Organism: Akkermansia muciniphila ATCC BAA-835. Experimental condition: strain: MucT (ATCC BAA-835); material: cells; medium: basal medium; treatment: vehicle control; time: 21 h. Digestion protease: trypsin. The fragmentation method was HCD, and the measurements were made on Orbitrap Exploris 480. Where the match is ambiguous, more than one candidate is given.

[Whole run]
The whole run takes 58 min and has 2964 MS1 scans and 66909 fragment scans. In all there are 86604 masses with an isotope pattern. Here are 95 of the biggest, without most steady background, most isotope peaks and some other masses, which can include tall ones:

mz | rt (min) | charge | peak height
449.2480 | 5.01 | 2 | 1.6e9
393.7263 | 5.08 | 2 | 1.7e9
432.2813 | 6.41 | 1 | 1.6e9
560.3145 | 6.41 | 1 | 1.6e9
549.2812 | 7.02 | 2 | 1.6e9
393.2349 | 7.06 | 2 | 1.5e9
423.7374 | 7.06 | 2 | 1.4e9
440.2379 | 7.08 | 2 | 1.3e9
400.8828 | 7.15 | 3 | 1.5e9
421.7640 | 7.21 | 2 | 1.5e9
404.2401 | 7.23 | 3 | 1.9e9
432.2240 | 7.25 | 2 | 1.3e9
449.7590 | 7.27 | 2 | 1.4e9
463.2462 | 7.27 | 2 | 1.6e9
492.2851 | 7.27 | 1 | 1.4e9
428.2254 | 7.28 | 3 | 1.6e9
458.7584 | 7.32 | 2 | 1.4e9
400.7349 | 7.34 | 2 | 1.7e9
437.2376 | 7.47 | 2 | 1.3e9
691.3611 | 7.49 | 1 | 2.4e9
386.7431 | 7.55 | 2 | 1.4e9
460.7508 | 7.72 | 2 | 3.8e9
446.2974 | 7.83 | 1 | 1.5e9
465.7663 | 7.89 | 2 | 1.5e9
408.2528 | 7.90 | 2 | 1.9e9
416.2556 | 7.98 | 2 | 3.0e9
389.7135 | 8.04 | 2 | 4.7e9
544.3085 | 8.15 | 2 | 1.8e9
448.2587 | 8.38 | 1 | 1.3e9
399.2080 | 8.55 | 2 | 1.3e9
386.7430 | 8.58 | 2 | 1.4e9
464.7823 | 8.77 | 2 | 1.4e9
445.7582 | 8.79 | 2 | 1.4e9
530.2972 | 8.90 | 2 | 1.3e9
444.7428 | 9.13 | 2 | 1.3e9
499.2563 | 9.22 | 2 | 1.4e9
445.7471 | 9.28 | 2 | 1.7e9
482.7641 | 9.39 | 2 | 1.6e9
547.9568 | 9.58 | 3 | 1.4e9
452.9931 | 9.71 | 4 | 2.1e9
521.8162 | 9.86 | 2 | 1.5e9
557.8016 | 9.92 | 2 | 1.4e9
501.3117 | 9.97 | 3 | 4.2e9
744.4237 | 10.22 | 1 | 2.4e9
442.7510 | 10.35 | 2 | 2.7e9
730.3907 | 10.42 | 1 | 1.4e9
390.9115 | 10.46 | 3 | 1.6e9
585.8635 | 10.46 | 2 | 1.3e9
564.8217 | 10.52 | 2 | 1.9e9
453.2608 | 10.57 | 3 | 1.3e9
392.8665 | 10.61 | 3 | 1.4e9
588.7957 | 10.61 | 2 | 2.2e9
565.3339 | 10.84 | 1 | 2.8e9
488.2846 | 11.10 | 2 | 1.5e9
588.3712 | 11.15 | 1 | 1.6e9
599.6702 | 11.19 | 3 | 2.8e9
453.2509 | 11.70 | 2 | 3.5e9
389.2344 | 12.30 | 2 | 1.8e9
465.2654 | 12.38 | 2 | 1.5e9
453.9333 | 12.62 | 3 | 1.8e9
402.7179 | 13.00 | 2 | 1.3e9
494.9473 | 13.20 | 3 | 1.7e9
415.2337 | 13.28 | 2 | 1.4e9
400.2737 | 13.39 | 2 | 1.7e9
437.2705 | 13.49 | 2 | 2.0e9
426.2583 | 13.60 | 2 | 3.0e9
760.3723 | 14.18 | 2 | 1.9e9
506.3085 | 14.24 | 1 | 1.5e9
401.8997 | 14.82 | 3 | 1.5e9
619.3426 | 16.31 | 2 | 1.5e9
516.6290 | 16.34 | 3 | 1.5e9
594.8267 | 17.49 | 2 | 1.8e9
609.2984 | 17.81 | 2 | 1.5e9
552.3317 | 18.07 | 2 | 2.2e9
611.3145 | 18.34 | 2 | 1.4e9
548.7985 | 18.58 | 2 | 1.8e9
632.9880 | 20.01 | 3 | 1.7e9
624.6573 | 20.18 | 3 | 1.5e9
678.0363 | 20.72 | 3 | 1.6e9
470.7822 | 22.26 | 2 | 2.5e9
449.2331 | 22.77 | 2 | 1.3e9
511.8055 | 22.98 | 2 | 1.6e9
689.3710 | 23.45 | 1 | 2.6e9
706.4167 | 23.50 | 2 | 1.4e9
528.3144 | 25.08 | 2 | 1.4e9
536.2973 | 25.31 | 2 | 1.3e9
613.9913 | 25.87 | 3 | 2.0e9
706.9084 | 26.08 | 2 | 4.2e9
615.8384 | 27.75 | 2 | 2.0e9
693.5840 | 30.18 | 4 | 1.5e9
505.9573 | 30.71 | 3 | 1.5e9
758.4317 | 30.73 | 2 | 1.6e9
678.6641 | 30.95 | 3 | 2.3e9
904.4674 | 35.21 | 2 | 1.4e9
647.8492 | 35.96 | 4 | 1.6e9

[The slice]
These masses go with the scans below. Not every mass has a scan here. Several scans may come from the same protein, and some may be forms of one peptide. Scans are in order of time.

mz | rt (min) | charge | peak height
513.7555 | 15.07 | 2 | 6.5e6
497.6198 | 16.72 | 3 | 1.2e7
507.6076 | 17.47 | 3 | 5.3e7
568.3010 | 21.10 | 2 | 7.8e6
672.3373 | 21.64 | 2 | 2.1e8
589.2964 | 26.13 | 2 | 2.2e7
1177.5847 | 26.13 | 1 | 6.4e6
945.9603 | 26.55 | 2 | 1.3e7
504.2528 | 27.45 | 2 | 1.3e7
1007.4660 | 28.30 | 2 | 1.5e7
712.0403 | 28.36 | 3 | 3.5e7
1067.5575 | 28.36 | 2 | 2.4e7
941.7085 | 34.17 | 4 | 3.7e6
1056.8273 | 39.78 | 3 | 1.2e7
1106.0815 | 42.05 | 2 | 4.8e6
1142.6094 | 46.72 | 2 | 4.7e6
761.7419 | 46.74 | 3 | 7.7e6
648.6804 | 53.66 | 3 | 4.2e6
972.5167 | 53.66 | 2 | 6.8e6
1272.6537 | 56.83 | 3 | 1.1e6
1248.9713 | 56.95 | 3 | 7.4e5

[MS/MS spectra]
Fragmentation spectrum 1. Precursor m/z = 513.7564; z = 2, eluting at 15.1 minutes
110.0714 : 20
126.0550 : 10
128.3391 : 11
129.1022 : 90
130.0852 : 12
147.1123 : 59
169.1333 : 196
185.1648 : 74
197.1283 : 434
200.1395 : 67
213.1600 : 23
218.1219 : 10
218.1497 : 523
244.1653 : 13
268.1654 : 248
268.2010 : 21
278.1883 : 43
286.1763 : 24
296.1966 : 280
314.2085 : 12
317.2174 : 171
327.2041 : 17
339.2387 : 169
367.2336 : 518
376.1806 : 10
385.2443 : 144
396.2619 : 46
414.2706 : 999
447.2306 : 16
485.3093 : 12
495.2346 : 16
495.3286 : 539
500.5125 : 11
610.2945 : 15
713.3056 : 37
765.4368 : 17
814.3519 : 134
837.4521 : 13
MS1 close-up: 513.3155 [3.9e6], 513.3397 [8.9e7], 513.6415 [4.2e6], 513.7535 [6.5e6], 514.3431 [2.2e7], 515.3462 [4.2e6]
Putative peptide: LVTCYTGNR
Confidence: 90%
Source protein: protein-tyrosine-phosphatase (Amuc_1697, B2UM71)
Peaks accounted for: y4 (447.2306), y5 (610.2945), y6 (713.3056), y7 (814.3519), b2 (213.1600), b3 (314.2085), b3-H2O (296.1966), a2 (185.1648)

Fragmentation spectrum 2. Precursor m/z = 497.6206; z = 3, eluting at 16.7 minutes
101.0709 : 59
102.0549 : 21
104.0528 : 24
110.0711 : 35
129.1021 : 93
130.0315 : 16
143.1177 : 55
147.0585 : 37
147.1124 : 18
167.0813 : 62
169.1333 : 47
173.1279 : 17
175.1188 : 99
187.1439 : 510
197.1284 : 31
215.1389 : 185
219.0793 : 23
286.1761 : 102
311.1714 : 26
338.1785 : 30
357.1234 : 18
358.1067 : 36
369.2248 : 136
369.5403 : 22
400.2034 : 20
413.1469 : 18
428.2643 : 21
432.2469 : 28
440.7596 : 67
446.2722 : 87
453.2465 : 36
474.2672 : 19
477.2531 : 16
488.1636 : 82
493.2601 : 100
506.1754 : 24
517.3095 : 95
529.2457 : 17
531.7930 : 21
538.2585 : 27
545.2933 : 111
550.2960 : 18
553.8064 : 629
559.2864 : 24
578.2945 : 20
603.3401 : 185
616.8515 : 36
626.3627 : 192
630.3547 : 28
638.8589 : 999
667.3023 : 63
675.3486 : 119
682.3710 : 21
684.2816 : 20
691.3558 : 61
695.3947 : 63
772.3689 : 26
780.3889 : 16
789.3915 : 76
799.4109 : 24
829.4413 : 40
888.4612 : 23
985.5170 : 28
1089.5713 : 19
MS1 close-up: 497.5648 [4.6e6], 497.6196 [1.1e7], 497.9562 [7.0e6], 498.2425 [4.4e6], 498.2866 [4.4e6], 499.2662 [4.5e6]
Putative peptide: TLAVPEHLRTPTR
Confidence: 99%
Source protein: Replication-associated recombination protein A (Amuc_0027, B2UL85)
Peaks accounted for: y1 (175.1188), y4 (474.2672), y7++ (440.7596), y9++ (553.8064), y10++ (603.3401), y11++ (638.8589), y12++ (695.3947), b2 (215.1389), b3 (286.1761), y7-NH3++ (432.2469), y9-NH3 (1089.5713), y9-NH3++ (545.2933), b2-H2O (197.1284), a2 (187.1439), imm. E (102.0549), imm. H (110.0711)

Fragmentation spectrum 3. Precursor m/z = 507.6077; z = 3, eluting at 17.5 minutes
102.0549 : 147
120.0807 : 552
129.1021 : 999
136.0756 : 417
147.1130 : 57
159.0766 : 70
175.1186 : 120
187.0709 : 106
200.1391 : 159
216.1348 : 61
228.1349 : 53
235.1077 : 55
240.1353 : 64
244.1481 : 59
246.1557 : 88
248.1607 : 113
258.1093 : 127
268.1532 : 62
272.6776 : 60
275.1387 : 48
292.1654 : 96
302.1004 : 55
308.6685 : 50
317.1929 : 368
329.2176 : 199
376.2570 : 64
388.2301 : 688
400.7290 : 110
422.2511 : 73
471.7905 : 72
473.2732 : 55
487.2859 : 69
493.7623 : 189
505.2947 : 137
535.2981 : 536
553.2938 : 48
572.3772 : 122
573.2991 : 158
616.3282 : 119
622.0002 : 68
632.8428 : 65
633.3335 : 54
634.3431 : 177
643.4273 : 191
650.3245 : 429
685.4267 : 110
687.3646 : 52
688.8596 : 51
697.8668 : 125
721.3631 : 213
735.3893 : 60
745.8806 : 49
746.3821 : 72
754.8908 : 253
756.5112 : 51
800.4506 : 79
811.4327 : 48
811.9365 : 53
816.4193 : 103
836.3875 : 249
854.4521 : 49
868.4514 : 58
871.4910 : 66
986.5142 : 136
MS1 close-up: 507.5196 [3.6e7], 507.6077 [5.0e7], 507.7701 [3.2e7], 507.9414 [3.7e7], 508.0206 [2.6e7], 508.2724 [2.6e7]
Putative peptide: SKKEVLDADFAAAR
Confidence: 98%
Source protein: Uncharacterized protein (Amuc_0987, B2UQT1)
Peaks accounted for: y1 (175.1186), y2 (246.1557), y3 (317.1929), y4 (388.2301), y5 (535.2981), y5++ (268.1532), y6 (650.3245), y7 (721.3631), y8 (836.3875), b2 (216.1348), b4 (473.2732), b6 (685.4267), b7 (800.4506), b7++ (400.7290), b8 (871.4910), b9 (986.5142), b9++ (493.7623), b4-H2O++ (228.1349), int. DA-CO (159.0766), int. DA (187.0709), int. DAD (302.1004), imm. E (102.0549), imm. F (120.0807)
Probable second peptide in the scan: YKNLNGLRGEFTEEKTK [z=4] - y1 (147.1130), y2 (248.1607), b2 (292.1654), y3 (376.2570), y4 (505.2947), b5 (633.3335), y5 (634.3431), y6 (735.3893)

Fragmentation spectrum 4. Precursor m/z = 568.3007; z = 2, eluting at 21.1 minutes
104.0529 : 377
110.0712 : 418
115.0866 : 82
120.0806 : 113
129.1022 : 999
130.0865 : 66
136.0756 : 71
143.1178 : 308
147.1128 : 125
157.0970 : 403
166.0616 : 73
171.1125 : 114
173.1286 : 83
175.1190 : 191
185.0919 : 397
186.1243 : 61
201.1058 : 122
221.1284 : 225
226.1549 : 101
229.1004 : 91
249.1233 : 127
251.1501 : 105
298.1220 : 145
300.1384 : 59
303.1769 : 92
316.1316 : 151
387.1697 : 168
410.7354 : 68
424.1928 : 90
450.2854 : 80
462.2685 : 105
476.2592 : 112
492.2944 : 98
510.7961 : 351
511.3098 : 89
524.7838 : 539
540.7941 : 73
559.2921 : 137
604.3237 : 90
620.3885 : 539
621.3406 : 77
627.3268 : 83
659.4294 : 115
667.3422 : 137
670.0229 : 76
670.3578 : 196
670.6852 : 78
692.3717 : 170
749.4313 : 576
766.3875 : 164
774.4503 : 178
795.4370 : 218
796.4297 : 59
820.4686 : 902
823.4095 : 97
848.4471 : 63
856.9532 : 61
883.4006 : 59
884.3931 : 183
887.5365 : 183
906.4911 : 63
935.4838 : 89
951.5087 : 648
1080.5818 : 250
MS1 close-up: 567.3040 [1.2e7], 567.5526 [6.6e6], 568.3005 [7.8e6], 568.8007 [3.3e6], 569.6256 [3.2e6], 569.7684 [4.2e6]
Putative peptide: SPMAEGLFRK
Confidence: 99%
Source protein: protein-tyrosine-phosphatase (Amuc_1697, B2UM71)
Peaks accounted for: y1 (147.1128), y3 (450.2854), y5 (620.3885), y6 (749.4313), y7 (820.4686), y7++ (410.7354), y8 (951.5087), y8++ (476.2592), y9++ (524.7838), b2 (185.0919), b3 (316.1316), b4 (387.1697), y1-H2O (129.1022), y1-NH3 (130.0865), b3-H2O (298.1220), a2 (157.0970), parent-H2O++ (559.2921), int. GL-CO (143.1178), int. GL (171.1125), int. PM-CO (201.1058), int. PM (229.1004), int. PMA (300.1384), imm. M (104.0529), imm. F (120.0806)

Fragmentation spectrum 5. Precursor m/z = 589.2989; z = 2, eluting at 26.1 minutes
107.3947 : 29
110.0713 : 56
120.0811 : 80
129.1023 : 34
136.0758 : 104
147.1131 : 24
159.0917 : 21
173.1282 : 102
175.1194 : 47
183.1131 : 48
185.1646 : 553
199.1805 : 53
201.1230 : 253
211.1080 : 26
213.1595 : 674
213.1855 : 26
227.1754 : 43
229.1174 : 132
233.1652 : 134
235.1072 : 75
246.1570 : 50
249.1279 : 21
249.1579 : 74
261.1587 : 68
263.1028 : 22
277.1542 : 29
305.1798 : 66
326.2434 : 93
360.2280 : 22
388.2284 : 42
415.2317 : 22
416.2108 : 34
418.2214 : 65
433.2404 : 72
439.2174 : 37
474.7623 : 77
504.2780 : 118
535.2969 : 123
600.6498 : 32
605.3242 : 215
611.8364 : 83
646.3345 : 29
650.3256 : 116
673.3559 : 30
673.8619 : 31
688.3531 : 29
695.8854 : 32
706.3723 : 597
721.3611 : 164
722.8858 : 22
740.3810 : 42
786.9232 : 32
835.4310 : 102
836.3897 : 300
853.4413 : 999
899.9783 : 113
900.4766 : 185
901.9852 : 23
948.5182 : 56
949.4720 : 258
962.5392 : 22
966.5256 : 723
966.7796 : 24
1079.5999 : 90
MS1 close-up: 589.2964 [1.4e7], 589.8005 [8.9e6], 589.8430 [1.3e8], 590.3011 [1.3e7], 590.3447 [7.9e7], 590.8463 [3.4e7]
Compared with scan 3, this peptide measures about 343.22 Da lighter. Shared peaks include that scan's y1, y2, y4, y5, y6, y7 and y8.
Putative peptide: EVLDADFAAAR
Confidence: 99%
Source protein: Uncharacterized protein (Amuc_0987, B2UQT1)
Peaks accounted for: y1 (175.1194), y2 (246.1570), y4 (388.2284), y5 (535.2969), y6 (650.3256), y7 (721.3611), y8 (836.3897), y9 (949.4720), b2 (229.1174), b2-H2O (211.1080), b4-H2O (439.2174), a2 (201.1230), imm. F (120.0811)
Probable second peptide in the scan: VLIFTTAQSAK [z=2] - y1 (147.1131), b2 (213.1595), y3 (305.1798), b3 (326.2434), y4 (433.2404), y5 (504.2780), y6 (605.3242), y7 (706.3723), y8 (853.4413), y9 (966.5256)

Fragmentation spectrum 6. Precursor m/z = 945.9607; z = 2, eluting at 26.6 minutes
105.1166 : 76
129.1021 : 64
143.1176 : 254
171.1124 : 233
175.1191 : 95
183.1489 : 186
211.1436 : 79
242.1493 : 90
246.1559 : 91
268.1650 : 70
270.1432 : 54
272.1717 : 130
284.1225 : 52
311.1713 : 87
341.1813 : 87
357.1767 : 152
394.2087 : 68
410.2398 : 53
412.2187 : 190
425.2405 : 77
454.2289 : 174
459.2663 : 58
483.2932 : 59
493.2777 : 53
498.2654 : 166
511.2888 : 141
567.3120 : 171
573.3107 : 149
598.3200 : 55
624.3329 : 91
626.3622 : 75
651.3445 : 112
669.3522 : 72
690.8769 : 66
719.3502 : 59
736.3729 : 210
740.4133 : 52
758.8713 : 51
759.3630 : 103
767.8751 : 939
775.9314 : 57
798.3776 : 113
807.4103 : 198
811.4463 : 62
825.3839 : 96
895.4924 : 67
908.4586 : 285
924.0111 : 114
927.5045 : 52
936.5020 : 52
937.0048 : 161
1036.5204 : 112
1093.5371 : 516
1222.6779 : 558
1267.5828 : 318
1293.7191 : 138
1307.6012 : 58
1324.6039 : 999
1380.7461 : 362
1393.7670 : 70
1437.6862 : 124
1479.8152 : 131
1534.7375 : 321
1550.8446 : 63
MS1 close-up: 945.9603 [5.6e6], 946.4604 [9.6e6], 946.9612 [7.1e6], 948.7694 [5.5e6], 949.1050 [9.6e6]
Putative peptide: GIADPIGC[+71.0371]GQTAYNNVAR
Confidence: 90%
Source protein: protein-tyrosine-phosphatase (Amuc_1697, B2UM71)
Peaks accounted for: y1 (175.1191), y2 (246.1559), y4 (459.2663), y5 (573.3107), y6 (736.3729), y7 (807.4103), y8 (908.4586), y9 (1036.5204), y10 (1093.5371), y11 (1267.5828), y12 (1324.6039), y13 (1437.6862), y13++ (719.3502), y14 (1534.7375), y14++ (767.8751), y15++ (825.3839), b2 (171.1124), b3 (242.1493), b4 (357.1767), b5 (454.2289), b6 (567.3120), b7 (624.3329), b8 (798.3776), y14-H2O++ (758.8713), y14-NH3++ (759.3630), a2 (143.1176), int. PI-CO (183.1489), int. PI (211.1436), int. PIG (268.1650), int. ADP (284.1225)

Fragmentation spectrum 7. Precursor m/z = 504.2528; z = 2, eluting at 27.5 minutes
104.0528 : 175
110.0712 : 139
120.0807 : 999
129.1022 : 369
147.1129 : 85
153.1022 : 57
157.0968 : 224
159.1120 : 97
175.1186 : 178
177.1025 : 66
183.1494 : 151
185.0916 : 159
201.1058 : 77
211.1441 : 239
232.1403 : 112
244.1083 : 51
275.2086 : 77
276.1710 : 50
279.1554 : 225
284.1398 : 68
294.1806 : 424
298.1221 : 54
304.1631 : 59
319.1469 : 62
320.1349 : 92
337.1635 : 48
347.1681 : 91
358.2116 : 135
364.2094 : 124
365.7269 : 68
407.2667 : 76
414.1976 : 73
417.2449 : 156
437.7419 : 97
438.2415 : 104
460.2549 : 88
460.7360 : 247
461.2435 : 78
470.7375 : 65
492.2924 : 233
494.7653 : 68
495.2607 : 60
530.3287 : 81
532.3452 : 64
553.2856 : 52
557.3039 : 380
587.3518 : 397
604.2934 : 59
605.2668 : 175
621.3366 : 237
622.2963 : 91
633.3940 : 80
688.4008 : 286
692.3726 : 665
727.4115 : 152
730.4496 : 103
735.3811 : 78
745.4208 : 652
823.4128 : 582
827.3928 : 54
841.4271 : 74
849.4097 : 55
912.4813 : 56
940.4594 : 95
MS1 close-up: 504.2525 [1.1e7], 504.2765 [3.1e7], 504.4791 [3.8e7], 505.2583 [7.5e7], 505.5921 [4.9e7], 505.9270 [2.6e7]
Compared with scan 4, the neutral mass is about 128.10 Da lighter. Shared peaks include that scan's b2. Shifted by that mass, divided by the ion's charge: that scan's y5 to 492.2924 (y4 here), y6 to 621.3366 (y5 here), y7 to 692.3726 (y6 here), y8 to 823.4128 (y7 here), y9++ to 460.7360 (y8++ here).
Putative peptide: SPMAEGLFR
Confidence: 99%
Source protein: protein-tyrosine-phosphatase (Amuc_1697, B2UM71)
Peaks accounted for: y1 (175.1186), y4 (492.2924), y5 (621.3366), y6 (692.3726), y7 (823.4128), y8++ (460.7360), b2 (185.0916), b3-H2O (298.1221), a2 (157.0968), imm. M (104.0528), imm. F (120.0807)
Probable second peptide in the scan: QAHIGDIITCHIRESIPTASVKK [z=5] - y1 (147.1129), y2 (275.2086), b3 (337.1635), y5 (532.3452), b6 (622.2963), y6 (633.3940), y7 (730.4496), b7 (735.3811)

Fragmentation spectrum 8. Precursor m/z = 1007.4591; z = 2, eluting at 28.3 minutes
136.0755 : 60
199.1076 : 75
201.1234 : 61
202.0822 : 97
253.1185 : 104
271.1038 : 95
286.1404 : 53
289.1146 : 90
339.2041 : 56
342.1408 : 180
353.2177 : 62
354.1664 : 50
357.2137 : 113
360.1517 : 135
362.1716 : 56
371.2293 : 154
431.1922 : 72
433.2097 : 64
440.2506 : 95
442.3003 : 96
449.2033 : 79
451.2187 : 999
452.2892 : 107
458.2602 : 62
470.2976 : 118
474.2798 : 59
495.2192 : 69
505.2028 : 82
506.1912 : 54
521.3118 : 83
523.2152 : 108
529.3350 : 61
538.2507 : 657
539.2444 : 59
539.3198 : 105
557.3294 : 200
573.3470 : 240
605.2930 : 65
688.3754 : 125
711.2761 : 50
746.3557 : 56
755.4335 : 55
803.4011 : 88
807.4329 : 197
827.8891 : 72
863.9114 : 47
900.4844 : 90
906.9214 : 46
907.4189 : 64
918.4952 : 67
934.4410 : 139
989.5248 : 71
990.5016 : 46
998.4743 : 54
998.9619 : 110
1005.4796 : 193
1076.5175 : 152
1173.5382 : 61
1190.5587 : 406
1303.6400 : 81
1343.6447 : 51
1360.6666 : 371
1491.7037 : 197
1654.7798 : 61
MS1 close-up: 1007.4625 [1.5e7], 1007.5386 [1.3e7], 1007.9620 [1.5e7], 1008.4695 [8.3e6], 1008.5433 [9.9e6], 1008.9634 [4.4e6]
Putative peptide: SNSAYMGINAAMDDVRNGK
Confidence: 99%
Source protein: Replication-associated recombination protein A (Amuc_0027, B2UL85)
Peaks accounted for: y4 (474.2798), y5 (573.3470), y6 (688.3754), y7 (803.4011), y8 (934.4410), y9 (1005.4796), y10 (1076.5175), y11 (1190.5587), y12 (1303.6400), y13 (1360.6666), y14 (1491.7037), y14++ (746.3557), y15 (1654.7798), y15++ (827.8891), y17++ (906.9214), b2 (202.0822), b3 (289.1146), b4 (360.1517), b5 (523.2152), b7 (711.2761), y11-NH3 (1173.5382), y13-NH3 (1343.6447), b3-H2O (271.1038), b4-H2O (342.1408), b5-H2O (505.2028), b5-NH3 (506.1912), a5 (495.2192), imm. Y (136.0755), y17++ isotope (907.4189)

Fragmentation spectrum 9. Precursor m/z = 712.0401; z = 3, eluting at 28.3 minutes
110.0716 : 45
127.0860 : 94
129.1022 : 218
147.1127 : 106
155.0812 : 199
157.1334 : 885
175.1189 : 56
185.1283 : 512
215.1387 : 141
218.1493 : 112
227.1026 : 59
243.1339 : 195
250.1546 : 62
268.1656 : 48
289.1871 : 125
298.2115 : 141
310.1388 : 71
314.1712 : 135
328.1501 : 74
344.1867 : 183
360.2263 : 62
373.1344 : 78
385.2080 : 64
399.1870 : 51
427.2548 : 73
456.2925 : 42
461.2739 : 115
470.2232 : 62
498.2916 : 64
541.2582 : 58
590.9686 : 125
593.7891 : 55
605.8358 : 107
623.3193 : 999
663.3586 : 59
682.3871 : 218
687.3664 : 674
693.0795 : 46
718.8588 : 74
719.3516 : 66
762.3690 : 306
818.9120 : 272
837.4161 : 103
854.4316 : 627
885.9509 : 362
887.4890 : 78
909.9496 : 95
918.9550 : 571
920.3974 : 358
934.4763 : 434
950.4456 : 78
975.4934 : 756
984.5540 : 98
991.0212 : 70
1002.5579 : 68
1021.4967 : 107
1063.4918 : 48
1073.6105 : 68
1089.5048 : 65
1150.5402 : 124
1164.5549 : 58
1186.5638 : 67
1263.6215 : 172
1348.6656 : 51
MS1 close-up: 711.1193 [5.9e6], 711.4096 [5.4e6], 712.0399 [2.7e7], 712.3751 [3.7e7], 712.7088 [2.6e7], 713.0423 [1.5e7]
Putative peptide: AILEALSYRDDTVPETAAAK
Confidence: 99%
Source protein: Uncharacterized protein (Amuc_0987, B2UQT1)
Peaks accounted for: y1 (147.1127), y2 (218.1493), y3 (289.1871), y4 (360.2263), y5 (461.2739), y7 (687.3664), y7++ (344.1867), y9 (887.4890), y13++ (718.8588), y14++ (762.3690), y15++ (818.9120), y16++ (854.4316), y17++ (918.9550), y18++ (975.4934), b2 (185.1283), b3 (298.2115), b4 (427.2548), b5 (498.2916), b12 (1348.6656), b15++ (837.4161), y1-H2O (129.1022), y8-NH3++ (385.2080), y17-H2O++ (909.9496), a2 (157.1334), int. LE-CO (215.1387), int. PE (227.1026), int. LE (243.1339), int. PET-H2O (310.1388), int. LEA (314.1712), int. PET (328.1501), int. PETA (399.1870), int. PETAA (470.2232), int. PETAAA (541.2582)

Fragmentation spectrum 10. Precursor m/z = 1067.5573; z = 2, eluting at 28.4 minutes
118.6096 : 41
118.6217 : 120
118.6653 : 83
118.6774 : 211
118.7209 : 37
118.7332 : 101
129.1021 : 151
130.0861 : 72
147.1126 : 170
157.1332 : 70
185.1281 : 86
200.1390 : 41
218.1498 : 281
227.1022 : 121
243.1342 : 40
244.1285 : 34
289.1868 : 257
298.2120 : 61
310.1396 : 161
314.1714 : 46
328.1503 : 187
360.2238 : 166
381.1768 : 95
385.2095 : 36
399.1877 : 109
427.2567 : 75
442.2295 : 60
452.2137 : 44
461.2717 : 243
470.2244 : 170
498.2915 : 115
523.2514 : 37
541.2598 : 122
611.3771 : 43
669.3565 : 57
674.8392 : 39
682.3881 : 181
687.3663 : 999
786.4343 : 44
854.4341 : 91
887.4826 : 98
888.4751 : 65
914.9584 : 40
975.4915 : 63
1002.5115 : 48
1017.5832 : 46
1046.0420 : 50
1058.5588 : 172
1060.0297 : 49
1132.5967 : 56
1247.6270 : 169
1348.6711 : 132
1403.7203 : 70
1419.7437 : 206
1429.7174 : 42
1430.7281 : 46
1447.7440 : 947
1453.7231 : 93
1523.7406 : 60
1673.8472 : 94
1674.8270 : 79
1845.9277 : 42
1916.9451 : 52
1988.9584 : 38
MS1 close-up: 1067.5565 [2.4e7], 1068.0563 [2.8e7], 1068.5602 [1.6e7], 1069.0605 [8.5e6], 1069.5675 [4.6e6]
The same neutral mass as scan 9, in a different charge state and at about the same time. Shared peaks include scan 9's y2, y3, y4, y5, y7, y9, y16++ and y18++.
Putative peptide: AILEALSYRDDTVPETAAAK
Confidence: 99%
Source protein: Uncharacterized protein (Amuc_0987, B2UQT1)
Peaks accounted for: y1 (147.1126), y2 (218.1498), y3 (289.1868), y4 (360.2238), y5 (461.2717), y7 (687.3663), y8 (786.4343), y9 (887.4826), y10 (1002.5115), y14 (1523.7406), y16++ (854.4341), y18++ (975.4915), b2 (185.1281), b3 (298.2120), b4 (427.2567), b5 (498.2915), b6 (611.3771), b10 (1132.5967), b11 (1247.6270), b12 (1348.6711), b12++ (674.8392), b13 (1447.7440), b15 (1673.8472), b17 (1845.9277), b18 (1916.9451), y1-H2O (129.1021), y1-NH3 (130.0861), y2-H2O (200.1390), y7-H2O (669.3565), b13-H2O (1429.7174), b13-NH3 (1430.7281), b17-NH3++ (914.9584), a2 (157.1332), a13 (1419.7437), parent-H2O++ (1058.5588), int. PE (227.1022), int. LE (243.1342), int. TAA (244.1285), int. PET-H2O (310.1396), int. LEA (314.1714), int. PET (328.1503), int. PETA (399.1877), int. PETAA (470.2244), int. PETAAA (541.2598)

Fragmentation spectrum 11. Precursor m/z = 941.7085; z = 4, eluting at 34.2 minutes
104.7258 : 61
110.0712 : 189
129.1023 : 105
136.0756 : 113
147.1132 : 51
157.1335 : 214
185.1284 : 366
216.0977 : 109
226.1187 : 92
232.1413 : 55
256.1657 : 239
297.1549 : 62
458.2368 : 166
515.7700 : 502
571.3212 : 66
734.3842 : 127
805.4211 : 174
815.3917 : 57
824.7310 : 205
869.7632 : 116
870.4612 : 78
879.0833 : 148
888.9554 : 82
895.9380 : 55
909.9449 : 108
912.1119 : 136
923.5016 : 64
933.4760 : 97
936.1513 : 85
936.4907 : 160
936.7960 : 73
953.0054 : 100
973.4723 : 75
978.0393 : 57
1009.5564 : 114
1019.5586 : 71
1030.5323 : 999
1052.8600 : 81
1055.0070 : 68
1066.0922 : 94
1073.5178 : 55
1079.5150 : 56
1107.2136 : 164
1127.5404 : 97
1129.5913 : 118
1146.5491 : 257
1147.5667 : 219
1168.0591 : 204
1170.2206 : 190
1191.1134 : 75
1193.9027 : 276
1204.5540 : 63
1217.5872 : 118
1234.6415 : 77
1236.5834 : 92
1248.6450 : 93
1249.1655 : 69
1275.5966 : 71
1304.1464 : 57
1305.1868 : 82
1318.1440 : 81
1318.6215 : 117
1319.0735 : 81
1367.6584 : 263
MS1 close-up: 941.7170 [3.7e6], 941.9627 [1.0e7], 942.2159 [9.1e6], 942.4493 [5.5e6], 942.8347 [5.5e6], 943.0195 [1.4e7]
Putative peptide: LAAAGGADAARLEYLYSHDYPEHYVPQAYLPEGR
Confidence: 99%
Source protein: Replication-associated recombination protein A (Amuc_0027, B2UL85)
Peaks accounted for: y2 (232.1413), y4 (458.2368), y5 (571.3212), y6 (734.3842), y7 (805.4211), y8 (933.4760), y9 (1030.5323), y9++ (515.7700), y10 (1129.5913), y15++ (909.9449), y18++ (1079.5150), y20++ (1217.5872), y29+++ (1127.5404), y30+++ (1146.5491), y31+++ (1170.2206), y32+++ (1193.9027), b2 (185.1284), b3 (256.1657), b19++ (973.4723), b20++ (1055.0070), b22++ (1168.0591), b23++ (1236.5834), b23+++ (824.7310), b24+++ (879.0833), b25++ (1367.6584), b25+++ (912.1119), a2 (157.1335), int. PQ (226.1187), int. PQA (297.1549), imm. H (110.0712), imm. Y (136.0756)

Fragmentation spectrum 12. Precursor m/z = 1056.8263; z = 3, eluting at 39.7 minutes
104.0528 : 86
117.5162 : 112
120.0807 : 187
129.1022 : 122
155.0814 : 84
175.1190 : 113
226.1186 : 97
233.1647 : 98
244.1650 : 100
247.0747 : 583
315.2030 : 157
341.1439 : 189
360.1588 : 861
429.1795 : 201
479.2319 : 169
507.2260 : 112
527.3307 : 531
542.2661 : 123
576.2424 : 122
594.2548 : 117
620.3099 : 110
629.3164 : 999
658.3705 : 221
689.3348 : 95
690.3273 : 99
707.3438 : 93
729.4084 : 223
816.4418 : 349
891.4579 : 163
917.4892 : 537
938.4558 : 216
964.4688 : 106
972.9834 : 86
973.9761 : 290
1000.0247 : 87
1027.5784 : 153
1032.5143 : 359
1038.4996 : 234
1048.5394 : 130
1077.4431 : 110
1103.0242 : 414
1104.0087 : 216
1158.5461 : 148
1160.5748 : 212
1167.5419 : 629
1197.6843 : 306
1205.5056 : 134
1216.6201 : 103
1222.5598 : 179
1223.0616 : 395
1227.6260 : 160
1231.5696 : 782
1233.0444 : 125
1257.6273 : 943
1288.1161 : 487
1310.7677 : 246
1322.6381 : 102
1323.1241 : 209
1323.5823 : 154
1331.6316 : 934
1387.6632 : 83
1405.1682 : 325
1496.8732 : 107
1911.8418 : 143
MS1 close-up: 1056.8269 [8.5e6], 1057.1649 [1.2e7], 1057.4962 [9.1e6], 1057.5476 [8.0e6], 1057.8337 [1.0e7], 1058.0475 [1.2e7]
Putative peptide: MDLFSLQEEEAREGFEPGADTSAMPLAAR
Confidence: 99%
Source protein: Replication-associated recombination protein A (Amuc_0027, B2UL85)
Peaks accounted for: y1 (175.1190), y5 (527.3307), y6 (658.3705), y7 (729.4084), y8 (816.4418), y9 (917.4892), y10 (1032.5143), y12 (1160.5748), y13 (1257.6273), y13++ (629.3164), y18++ (938.4558), y19++ (973.9761), y20++ (1038.4996), y21++ (1103.0242), y22++ (1167.5419), y23++ (1231.5696), y24++ (1288.1161), y25++ (1331.6316), y26++ (1405.1682), b2 (247.0747), b3 (360.1588), b4 (507.2260), b5 (594.2548), b6 (707.3438), b16 (1911.8418), y13-H2O++ (620.3099), y23-H2O++ (1222.5598), y23-NH3++ (1223.0616), y25-NH3++ (1323.1241), b6-H2O (689.3348), b10-NH3 (1205.5056), a4 (479.2319), int. PG (155.0814), int. PGA (226.1186), int. PGAD (341.1439), imm. M (104.0528), imm. F (120.0807)

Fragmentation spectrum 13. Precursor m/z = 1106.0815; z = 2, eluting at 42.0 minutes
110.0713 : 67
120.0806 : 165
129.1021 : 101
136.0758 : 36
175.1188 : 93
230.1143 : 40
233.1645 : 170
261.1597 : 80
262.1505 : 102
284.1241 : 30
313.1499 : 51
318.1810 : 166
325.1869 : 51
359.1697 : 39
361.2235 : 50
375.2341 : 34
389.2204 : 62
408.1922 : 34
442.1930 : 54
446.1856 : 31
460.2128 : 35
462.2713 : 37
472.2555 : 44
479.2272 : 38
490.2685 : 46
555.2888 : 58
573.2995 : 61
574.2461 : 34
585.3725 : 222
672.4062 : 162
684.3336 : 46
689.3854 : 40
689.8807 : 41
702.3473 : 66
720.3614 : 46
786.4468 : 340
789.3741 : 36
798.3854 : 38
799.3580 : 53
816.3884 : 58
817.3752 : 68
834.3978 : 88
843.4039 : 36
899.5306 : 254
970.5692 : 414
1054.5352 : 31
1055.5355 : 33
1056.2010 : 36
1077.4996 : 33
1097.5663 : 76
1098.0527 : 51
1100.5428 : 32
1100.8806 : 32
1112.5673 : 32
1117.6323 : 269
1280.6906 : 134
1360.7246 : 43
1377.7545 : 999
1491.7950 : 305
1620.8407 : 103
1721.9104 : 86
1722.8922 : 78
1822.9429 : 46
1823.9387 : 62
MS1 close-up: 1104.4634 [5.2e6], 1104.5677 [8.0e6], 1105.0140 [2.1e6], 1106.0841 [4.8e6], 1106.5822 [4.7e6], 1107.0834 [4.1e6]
Putative peptide: FIGATTENPYFAINSPLLSR
Confidence: 99%
Source protein: Replication-associated recombination protein A (Amuc_0027, B2UL85)
Peaks accounted for: y1 (175.1188), y2 (262.1505), y3 (375.2341), y5 (585.3725), y6 (672.4062), y7 (786.4468), y8 (899.5306), y9 (970.5692), y10 (1117.6323), y11 (1280.6906), y12 (1377.7545), y12++ (689.3854), y13 (1491.7950), y14 (1620.8407), y15 (1721.9104), y16 (1822.9429), b2 (261.1597), b3 (318.1810), b4 (389.2204), b5 (490.2685), b7 (720.3614), b8 (834.3978), y12-NH3 (1360.7246), b5-H2O (472.2555), b6-H2O (573.2995), b7-H2O (702.3473), b8-H2O (816.3884), b8-NH3 (817.3752), b10-NH3 (1077.4996), a2 (233.1645), a4 (361.2235), a5 (462.2713), parent-NH3++ (1097.5663), int. GAT (230.1143), int. PYF (408.1922), int. TENP (442.1930), int. TTEN (446.1856), int. PYFA (479.2272), imm. F (120.0806), imm. Y (136.0758), y12++ isotope (689.8807), y16 isotope (1823.9387)

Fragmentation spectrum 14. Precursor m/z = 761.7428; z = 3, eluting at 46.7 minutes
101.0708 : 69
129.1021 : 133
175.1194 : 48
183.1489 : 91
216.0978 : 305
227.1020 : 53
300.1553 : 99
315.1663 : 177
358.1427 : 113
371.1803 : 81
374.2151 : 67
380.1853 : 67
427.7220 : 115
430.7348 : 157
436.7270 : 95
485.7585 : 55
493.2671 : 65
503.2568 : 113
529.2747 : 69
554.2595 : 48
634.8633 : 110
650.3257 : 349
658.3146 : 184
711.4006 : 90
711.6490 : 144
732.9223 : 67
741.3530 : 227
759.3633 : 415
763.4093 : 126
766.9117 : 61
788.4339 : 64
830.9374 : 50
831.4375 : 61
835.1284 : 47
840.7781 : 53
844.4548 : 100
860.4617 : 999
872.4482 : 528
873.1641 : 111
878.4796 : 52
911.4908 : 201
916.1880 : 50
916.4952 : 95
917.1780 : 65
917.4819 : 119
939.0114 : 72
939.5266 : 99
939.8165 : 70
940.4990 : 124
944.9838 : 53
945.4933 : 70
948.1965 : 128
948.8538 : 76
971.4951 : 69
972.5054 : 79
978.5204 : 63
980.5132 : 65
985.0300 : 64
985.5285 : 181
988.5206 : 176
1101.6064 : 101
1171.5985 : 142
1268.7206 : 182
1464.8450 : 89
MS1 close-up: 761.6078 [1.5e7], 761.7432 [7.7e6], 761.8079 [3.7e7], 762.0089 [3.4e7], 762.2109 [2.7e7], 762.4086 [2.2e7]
Putative peptide: SQVFPMEPVPEEELAALLKR
Confidence: 90%
Source protein: Replication-associated recombination protein A (Amuc_0027, B2UL85)
Peaks accounted for: y1 (175.1194), y11 (1268.7206), y11++ (634.8633), y13 (1464.8450), y13++ (732.9223), y16++ (911.4908), y17++ (985.0300), b2 (216.0978), b3 (315.1663), y14-H2O++ (788.4339), imm. Q (101.0708)

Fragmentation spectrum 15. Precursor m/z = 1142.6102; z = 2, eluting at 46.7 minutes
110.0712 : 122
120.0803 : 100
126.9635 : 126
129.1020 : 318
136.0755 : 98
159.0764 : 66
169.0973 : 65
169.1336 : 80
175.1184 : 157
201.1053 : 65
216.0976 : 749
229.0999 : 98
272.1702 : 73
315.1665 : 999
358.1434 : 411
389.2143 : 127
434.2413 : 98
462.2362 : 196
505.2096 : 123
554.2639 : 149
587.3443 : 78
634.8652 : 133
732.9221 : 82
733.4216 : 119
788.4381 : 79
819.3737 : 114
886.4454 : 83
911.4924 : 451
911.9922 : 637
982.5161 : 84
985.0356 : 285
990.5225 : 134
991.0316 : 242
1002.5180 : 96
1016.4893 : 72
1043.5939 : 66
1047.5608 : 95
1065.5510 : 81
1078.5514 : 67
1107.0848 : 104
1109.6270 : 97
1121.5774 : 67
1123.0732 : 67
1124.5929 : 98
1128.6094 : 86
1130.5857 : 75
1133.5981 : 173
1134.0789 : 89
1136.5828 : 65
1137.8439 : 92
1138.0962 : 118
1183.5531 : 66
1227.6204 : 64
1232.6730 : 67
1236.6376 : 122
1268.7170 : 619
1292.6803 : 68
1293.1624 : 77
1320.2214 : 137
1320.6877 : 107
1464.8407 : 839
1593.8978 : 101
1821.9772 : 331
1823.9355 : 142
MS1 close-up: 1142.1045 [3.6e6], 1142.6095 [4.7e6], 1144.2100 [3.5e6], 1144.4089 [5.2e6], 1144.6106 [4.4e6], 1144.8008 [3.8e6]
Putative peptide: SQVFPMEPVPEEELAALLKR as its M+1 isotope
Confidence: 90%
Source protein: Replication-associated recombination protein A (Amuc_0027, B2UL85)
Peaks accounted for: y1 (175.1184), y11 (1268.7170), y11++ (634.8652), y13 (1464.8407), y13++ (732.9221), y14 (1593.8978), y16 (1821.9772), y16++ (911.4924), y17++ (985.0356), b2 (216.0976), b3 (315.1665), b4 (462.2362), b7 (819.3737), y14-H2O++ (788.4381), a4 (434.2413), parent-NH3++ (1133.5981), int. PM-CO (201.1053), int. PM (229.0999), int. PME (358.1434), int. FPME (505.2096), int. PMEPV (554.2639), imm. F (120.0803), y13++ isotope (733.4216), y16++ isotope (911.9922)

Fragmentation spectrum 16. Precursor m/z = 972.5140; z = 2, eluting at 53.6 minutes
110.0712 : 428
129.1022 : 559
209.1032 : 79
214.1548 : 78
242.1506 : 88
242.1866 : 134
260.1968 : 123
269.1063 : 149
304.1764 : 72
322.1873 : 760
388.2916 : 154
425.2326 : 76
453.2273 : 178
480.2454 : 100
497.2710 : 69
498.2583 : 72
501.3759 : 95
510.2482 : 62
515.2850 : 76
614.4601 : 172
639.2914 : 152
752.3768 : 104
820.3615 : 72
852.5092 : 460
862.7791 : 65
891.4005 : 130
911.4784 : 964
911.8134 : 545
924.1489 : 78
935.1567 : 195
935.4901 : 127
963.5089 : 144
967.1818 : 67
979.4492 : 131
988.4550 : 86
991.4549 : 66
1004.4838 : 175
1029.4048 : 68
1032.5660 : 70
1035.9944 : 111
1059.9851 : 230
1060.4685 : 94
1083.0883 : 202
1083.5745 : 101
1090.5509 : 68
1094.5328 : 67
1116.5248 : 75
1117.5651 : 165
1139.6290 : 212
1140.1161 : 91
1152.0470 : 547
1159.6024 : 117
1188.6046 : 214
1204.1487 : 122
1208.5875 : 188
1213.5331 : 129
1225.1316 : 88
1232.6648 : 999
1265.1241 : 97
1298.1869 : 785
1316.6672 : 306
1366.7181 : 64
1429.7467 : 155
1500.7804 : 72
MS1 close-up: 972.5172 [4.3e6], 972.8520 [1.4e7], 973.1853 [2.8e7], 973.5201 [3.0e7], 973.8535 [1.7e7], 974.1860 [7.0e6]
Putative peptide: QLTTAIQAIIARMEQQE
Confidence: 90%
Source protein: protein-tyrosine-phosphatase (Amuc_1697, B2UM71)
Peaks accounted for: y6 (820.3615), y7 (891.4005), y8 (1004.4838), y9 (1117.5651), y10 (1188.6046), y11 (1316.6672), y12 (1429.7467), y13 (1500.7804), b2 (242.1506), b5 (515.2850), b5-H2O (497.2710), b5-NH3 (498.2583), a2 (214.1548), parent-H2O++ (963.5089)
Probable second peptide in the scan: IAHMGELTMNDMRSITSSIVDILKLK [z=3] - y2 (260.1968), b3 (322.1873), y3 (388.2916), b4 (453.2273), y4 (501.3759), b5 (510.2482), y5 (614.4601), b6 (639.2914), b7 (752.3768), b11 (1213.5331)

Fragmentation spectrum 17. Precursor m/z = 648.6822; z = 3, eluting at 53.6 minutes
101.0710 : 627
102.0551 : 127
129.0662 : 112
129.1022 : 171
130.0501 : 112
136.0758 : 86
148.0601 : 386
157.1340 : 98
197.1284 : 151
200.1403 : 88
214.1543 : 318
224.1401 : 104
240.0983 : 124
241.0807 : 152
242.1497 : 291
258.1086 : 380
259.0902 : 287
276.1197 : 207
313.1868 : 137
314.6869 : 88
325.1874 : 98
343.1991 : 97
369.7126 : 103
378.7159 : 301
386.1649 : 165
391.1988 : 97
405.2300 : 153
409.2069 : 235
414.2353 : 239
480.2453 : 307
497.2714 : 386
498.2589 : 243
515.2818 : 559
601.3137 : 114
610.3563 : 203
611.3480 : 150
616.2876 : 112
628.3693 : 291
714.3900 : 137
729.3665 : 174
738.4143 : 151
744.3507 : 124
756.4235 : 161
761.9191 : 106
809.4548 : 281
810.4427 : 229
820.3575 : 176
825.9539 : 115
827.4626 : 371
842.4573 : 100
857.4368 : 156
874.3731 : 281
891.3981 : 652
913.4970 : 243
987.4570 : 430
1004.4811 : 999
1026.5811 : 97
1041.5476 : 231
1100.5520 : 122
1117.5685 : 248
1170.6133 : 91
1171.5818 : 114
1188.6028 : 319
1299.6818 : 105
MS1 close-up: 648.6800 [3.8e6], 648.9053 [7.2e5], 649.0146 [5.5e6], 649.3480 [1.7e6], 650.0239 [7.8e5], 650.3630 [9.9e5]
The same neutral mass as scan 16, at another charge and at about the same time. Shared peaks include that scan's b2, b5, y6, y7, y8, y9 and y10.
Putative peptide: QLTTAIQAIIARMEQQE
Confidence: 99%
Source protein: protein-tyrosine-phosphatase (Amuc_1697, B2UM71)
Peaks accounted for: y1 (148.0601), y2 (276.1197), y6 (820.3575), y7 (891.3981), y8 (1004.4811), y9 (1117.5685), y10 (1188.6028), b2 (242.1497), b3 (343.1991), b5 (515.2818), b6 (628.3693), b7 (756.4235), b8 (827.4626), y1-H2O (130.0501), y2-H2O (258.1086), y2-NH3 (259.0902), y3-H2O (386.1649), y7-NH3 (874.3731), y8-NH3 (987.4570), y10-NH3 (1171.5818), b2-H2O (224.1401), b3-H2O (325.1874), b5-H2O (497.2714), b5-NH3 (498.2589), b6-H2O (610.3563), b7-H2O (738.4143), b8-H2O (809.4548), b14-H2O++ (761.9191), b15-H2O++ (825.9539), a1 (101.0710), a2 (214.1543), int. AIQ (313.1868), int. TAIQ (414.2353), imm. E (102.0551)

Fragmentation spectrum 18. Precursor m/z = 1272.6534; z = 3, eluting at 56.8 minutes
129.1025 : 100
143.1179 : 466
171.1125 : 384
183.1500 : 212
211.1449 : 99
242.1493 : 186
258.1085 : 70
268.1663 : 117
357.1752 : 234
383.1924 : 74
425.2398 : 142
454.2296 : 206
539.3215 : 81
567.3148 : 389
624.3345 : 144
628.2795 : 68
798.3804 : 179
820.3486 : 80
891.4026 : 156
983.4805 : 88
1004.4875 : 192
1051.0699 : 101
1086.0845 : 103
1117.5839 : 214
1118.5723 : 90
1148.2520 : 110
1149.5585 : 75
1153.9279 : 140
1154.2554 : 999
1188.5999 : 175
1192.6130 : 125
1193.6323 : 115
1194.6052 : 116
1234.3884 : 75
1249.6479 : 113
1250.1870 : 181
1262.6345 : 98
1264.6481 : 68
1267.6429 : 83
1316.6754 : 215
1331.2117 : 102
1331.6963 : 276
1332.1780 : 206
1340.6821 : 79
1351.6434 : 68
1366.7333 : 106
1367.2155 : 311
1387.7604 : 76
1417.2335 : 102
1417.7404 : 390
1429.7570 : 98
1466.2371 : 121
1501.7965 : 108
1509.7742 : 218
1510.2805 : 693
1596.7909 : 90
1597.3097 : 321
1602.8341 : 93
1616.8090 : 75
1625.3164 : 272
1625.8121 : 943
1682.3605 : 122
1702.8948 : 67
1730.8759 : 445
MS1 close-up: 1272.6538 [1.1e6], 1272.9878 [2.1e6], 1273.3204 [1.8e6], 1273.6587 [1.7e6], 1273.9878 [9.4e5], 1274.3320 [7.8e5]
Against scan 6, the neutral mass is about 1925.03 Da heavier. The peaks in common include that scan's b2, b3, b4, b5, b6, b7 and b8.
Putative peptide: GIADPIGC[+71.0371]GQTAYNNVARQLTTAIQAIIARMEQQE
Confidence: 90%
Source protein: protein-tyrosine-phosphatase (Amuc_1697, B2UM71)
Peaks accounted for: y6 (820.3486), y7 (891.4026), y8 (1004.4875), y9 (1117.5839), y10 (1188.5999), y11 (1316.6754), y12 (1429.7570), y15 (1702.8948), y19++ (1086.0845), y22++ (1249.6479), y23++ (1331.2117), y24++ (1366.7333), y25++ (1417.2335), y27++ (1509.7742), y28++ (1596.7909), y29++ (1625.3164), b2 (171.1125), b3 (242.1493), b4 (357.1752), b5 (454.2296), b6 (567.3148), b7 (624.3345), b8 (798.3804), b10 (983.4805), y2-H2O (258.1085), y29-NH3++ (1616.8090), b22-H2O++ (1149.5585), a2 (143.1179), a6 (539.3215), int. PIG (268.1663), int. DPIG (383.1924), y27++ isotope (1510.2805), y29++ isotope (1625.8121)

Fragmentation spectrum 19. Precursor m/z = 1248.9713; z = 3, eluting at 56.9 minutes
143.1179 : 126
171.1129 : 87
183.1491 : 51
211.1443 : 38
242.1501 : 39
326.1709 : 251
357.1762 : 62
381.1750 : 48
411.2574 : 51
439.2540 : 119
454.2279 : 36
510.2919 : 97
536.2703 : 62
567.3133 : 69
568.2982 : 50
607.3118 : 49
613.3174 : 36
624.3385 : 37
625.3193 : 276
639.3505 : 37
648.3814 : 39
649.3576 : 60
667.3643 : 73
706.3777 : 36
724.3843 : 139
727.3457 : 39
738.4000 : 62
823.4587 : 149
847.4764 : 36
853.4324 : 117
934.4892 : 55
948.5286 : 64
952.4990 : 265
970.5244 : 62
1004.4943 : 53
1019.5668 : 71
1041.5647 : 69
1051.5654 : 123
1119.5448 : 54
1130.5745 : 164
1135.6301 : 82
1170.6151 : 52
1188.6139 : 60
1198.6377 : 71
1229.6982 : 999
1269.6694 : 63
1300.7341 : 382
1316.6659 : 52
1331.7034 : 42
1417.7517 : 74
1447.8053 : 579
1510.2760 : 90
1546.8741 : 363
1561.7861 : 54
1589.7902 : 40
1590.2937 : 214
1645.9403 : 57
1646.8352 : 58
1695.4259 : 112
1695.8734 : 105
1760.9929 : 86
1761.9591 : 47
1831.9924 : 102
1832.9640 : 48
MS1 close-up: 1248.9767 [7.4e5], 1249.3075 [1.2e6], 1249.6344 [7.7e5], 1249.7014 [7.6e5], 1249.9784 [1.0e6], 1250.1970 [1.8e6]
Compared with scan 18, the neutral mass is about 71.05 Da lighter. The peaks in common include scan 18's b3, b4, b5, b6, b7, y8, y10 and y11. Moved by the same mass, divided by the ion's charge: scan 18's b8 to 727.3457, y29++ to 1589.7902.
Putative peptide: GIADPIGCGQTAYNNVARQLTTAIQAIIARMEQQE
Confidence: 90%
Source protein: protein-tyrosine-phosphatase (Amuc_1697, B2UM71)
Peaks accounted for: y8 (1004.4943), y10 (1188.6139), y11 (1316.6659), y20++ (1135.6301), y29++ (1589.7902), b2 (171.1129), b3 (242.1501), b4 (357.1762), b5 (454.2279), b6 (567.3133), b7 (624.3385), b8 (727.3457), y12-H2O++ (706.3777), y18-H2O++ (1041.5647), a2 (143.1179)
Probable second peptide in the scan: EVPLDIADVVFAPIATAQFVLNR [z=2] - b3 (326.1709), b4 (439.2540), y5 (648.3814), b6 (667.3643), b7 (738.4000), y7 (847.4764), b8 (853.4324), y8 (948.5286), b9 (952.4990), y9 (1019.5668), b10 (1051.5654), b11 (1198.6377), y11 (1229.6982), b12 (1269.6694), y12 (1300.7341), y13 (1447.8053), y14 (1546.8741), y15 (1645.9403)

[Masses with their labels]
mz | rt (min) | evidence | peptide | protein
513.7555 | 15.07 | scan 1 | LVTCYTGNR | protein-tyrosine-phosphatase (B2UM71)
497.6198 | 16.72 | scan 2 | TLAVPEHLRTPTR | Replication-associated recombination protein A (B2UL85)
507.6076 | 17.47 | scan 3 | SKKEVLDADFAAAR | Uncharacterized protein (B2UQT1)
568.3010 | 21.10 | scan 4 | SPMAEGLFRK | protein-tyrosine-phosphatase (B2UM71)
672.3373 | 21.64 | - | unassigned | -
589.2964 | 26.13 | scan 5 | EVLDADFAAAR | Uncharacterized protein (B2UQT1)
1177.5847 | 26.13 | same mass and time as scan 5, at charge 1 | EVLDADFAAAR | Uncharacterized protein (B2UQT1)
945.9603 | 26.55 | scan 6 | GIADPIGC[+71.0371]GQTAYNNVAR | protein-tyrosine-phosphatase (B2UM71)
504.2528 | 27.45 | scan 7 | SPMAEGLFR | protein-tyrosine-phosphatase (B2UM71)
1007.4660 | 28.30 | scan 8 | SNSAYMGINAAMDDVRNGK | Replication-associated recombination protein A (B2UL85)
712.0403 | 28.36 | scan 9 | AILEALSYRDDTVPETAAAK | Uncharacterized protein (B2UQT1)
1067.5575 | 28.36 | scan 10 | AILEALSYRDDTVPETAAAK | Uncharacterized protein (B2UQT1)
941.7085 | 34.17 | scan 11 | LAAAGGADAARLEYLYSHDYPEHYVPQAYLPEGR | Replication-associated recombination protein A (B2UL85)
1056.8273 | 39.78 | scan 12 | MDLFSLQEEEAREGFEPGADTSAMPLAAR | Replication-associated recombination protein A (B2UL85)
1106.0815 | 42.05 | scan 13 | FIGATTENPYFAINSPLLSR | Replication-associated recombination protein A (B2UL85)
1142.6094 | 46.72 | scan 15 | SQVFPMEPVPEEELAALLKR as its M+1 isotope | Replication-associated recombination protein A (B2UL85)
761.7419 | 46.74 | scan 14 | SQVFPMEPVPEEELAALLKR | Replication-associated recombination protein A (B2UL85)
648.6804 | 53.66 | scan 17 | QLTTAIQAIIARMEQQE | protein-tyrosine-phosphatase (B2UM71)
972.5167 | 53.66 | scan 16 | QLTTAIQAIIARMEQQE | protein-tyrosine-phosphatase (B2UM71)
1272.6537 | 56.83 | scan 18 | GIADPIGC[+71.0371]GQTAYNNVARQLTTAIQAIIARMEQQE | protein-tyrosine-phosphatase (B2UM71)
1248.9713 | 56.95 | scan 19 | GIADPIGCGQTAYNNVARQLTTAIQAIIARMEQQE | protein-tyrosine-phosphatase (B2UM71)

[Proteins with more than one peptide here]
- Scans 1, 4, 6, 7, 16, 17, 18 and 19: 6 peptides of protein-tyrosine-phosphatase (Amuc_1697, B2UM71). These scans cover residues 18-27 and 108-151 of its 151 residues.
- Scans 2, 8, 11, 12, 13, 14 and 15: 6 peptides of Replication-associated recombination protein A (Amuc_0027, B2UL85). These scans cover residues 1-29, 148-187, 357-388 and 391-424 of its 459 residues.
- Scans 3, 5, 9 and 10: 3 peptides of Uncharacterized protein (Amuc_0987, B2UQT1). These scans cover residues 4-17 and 61-80 of its 90 residues.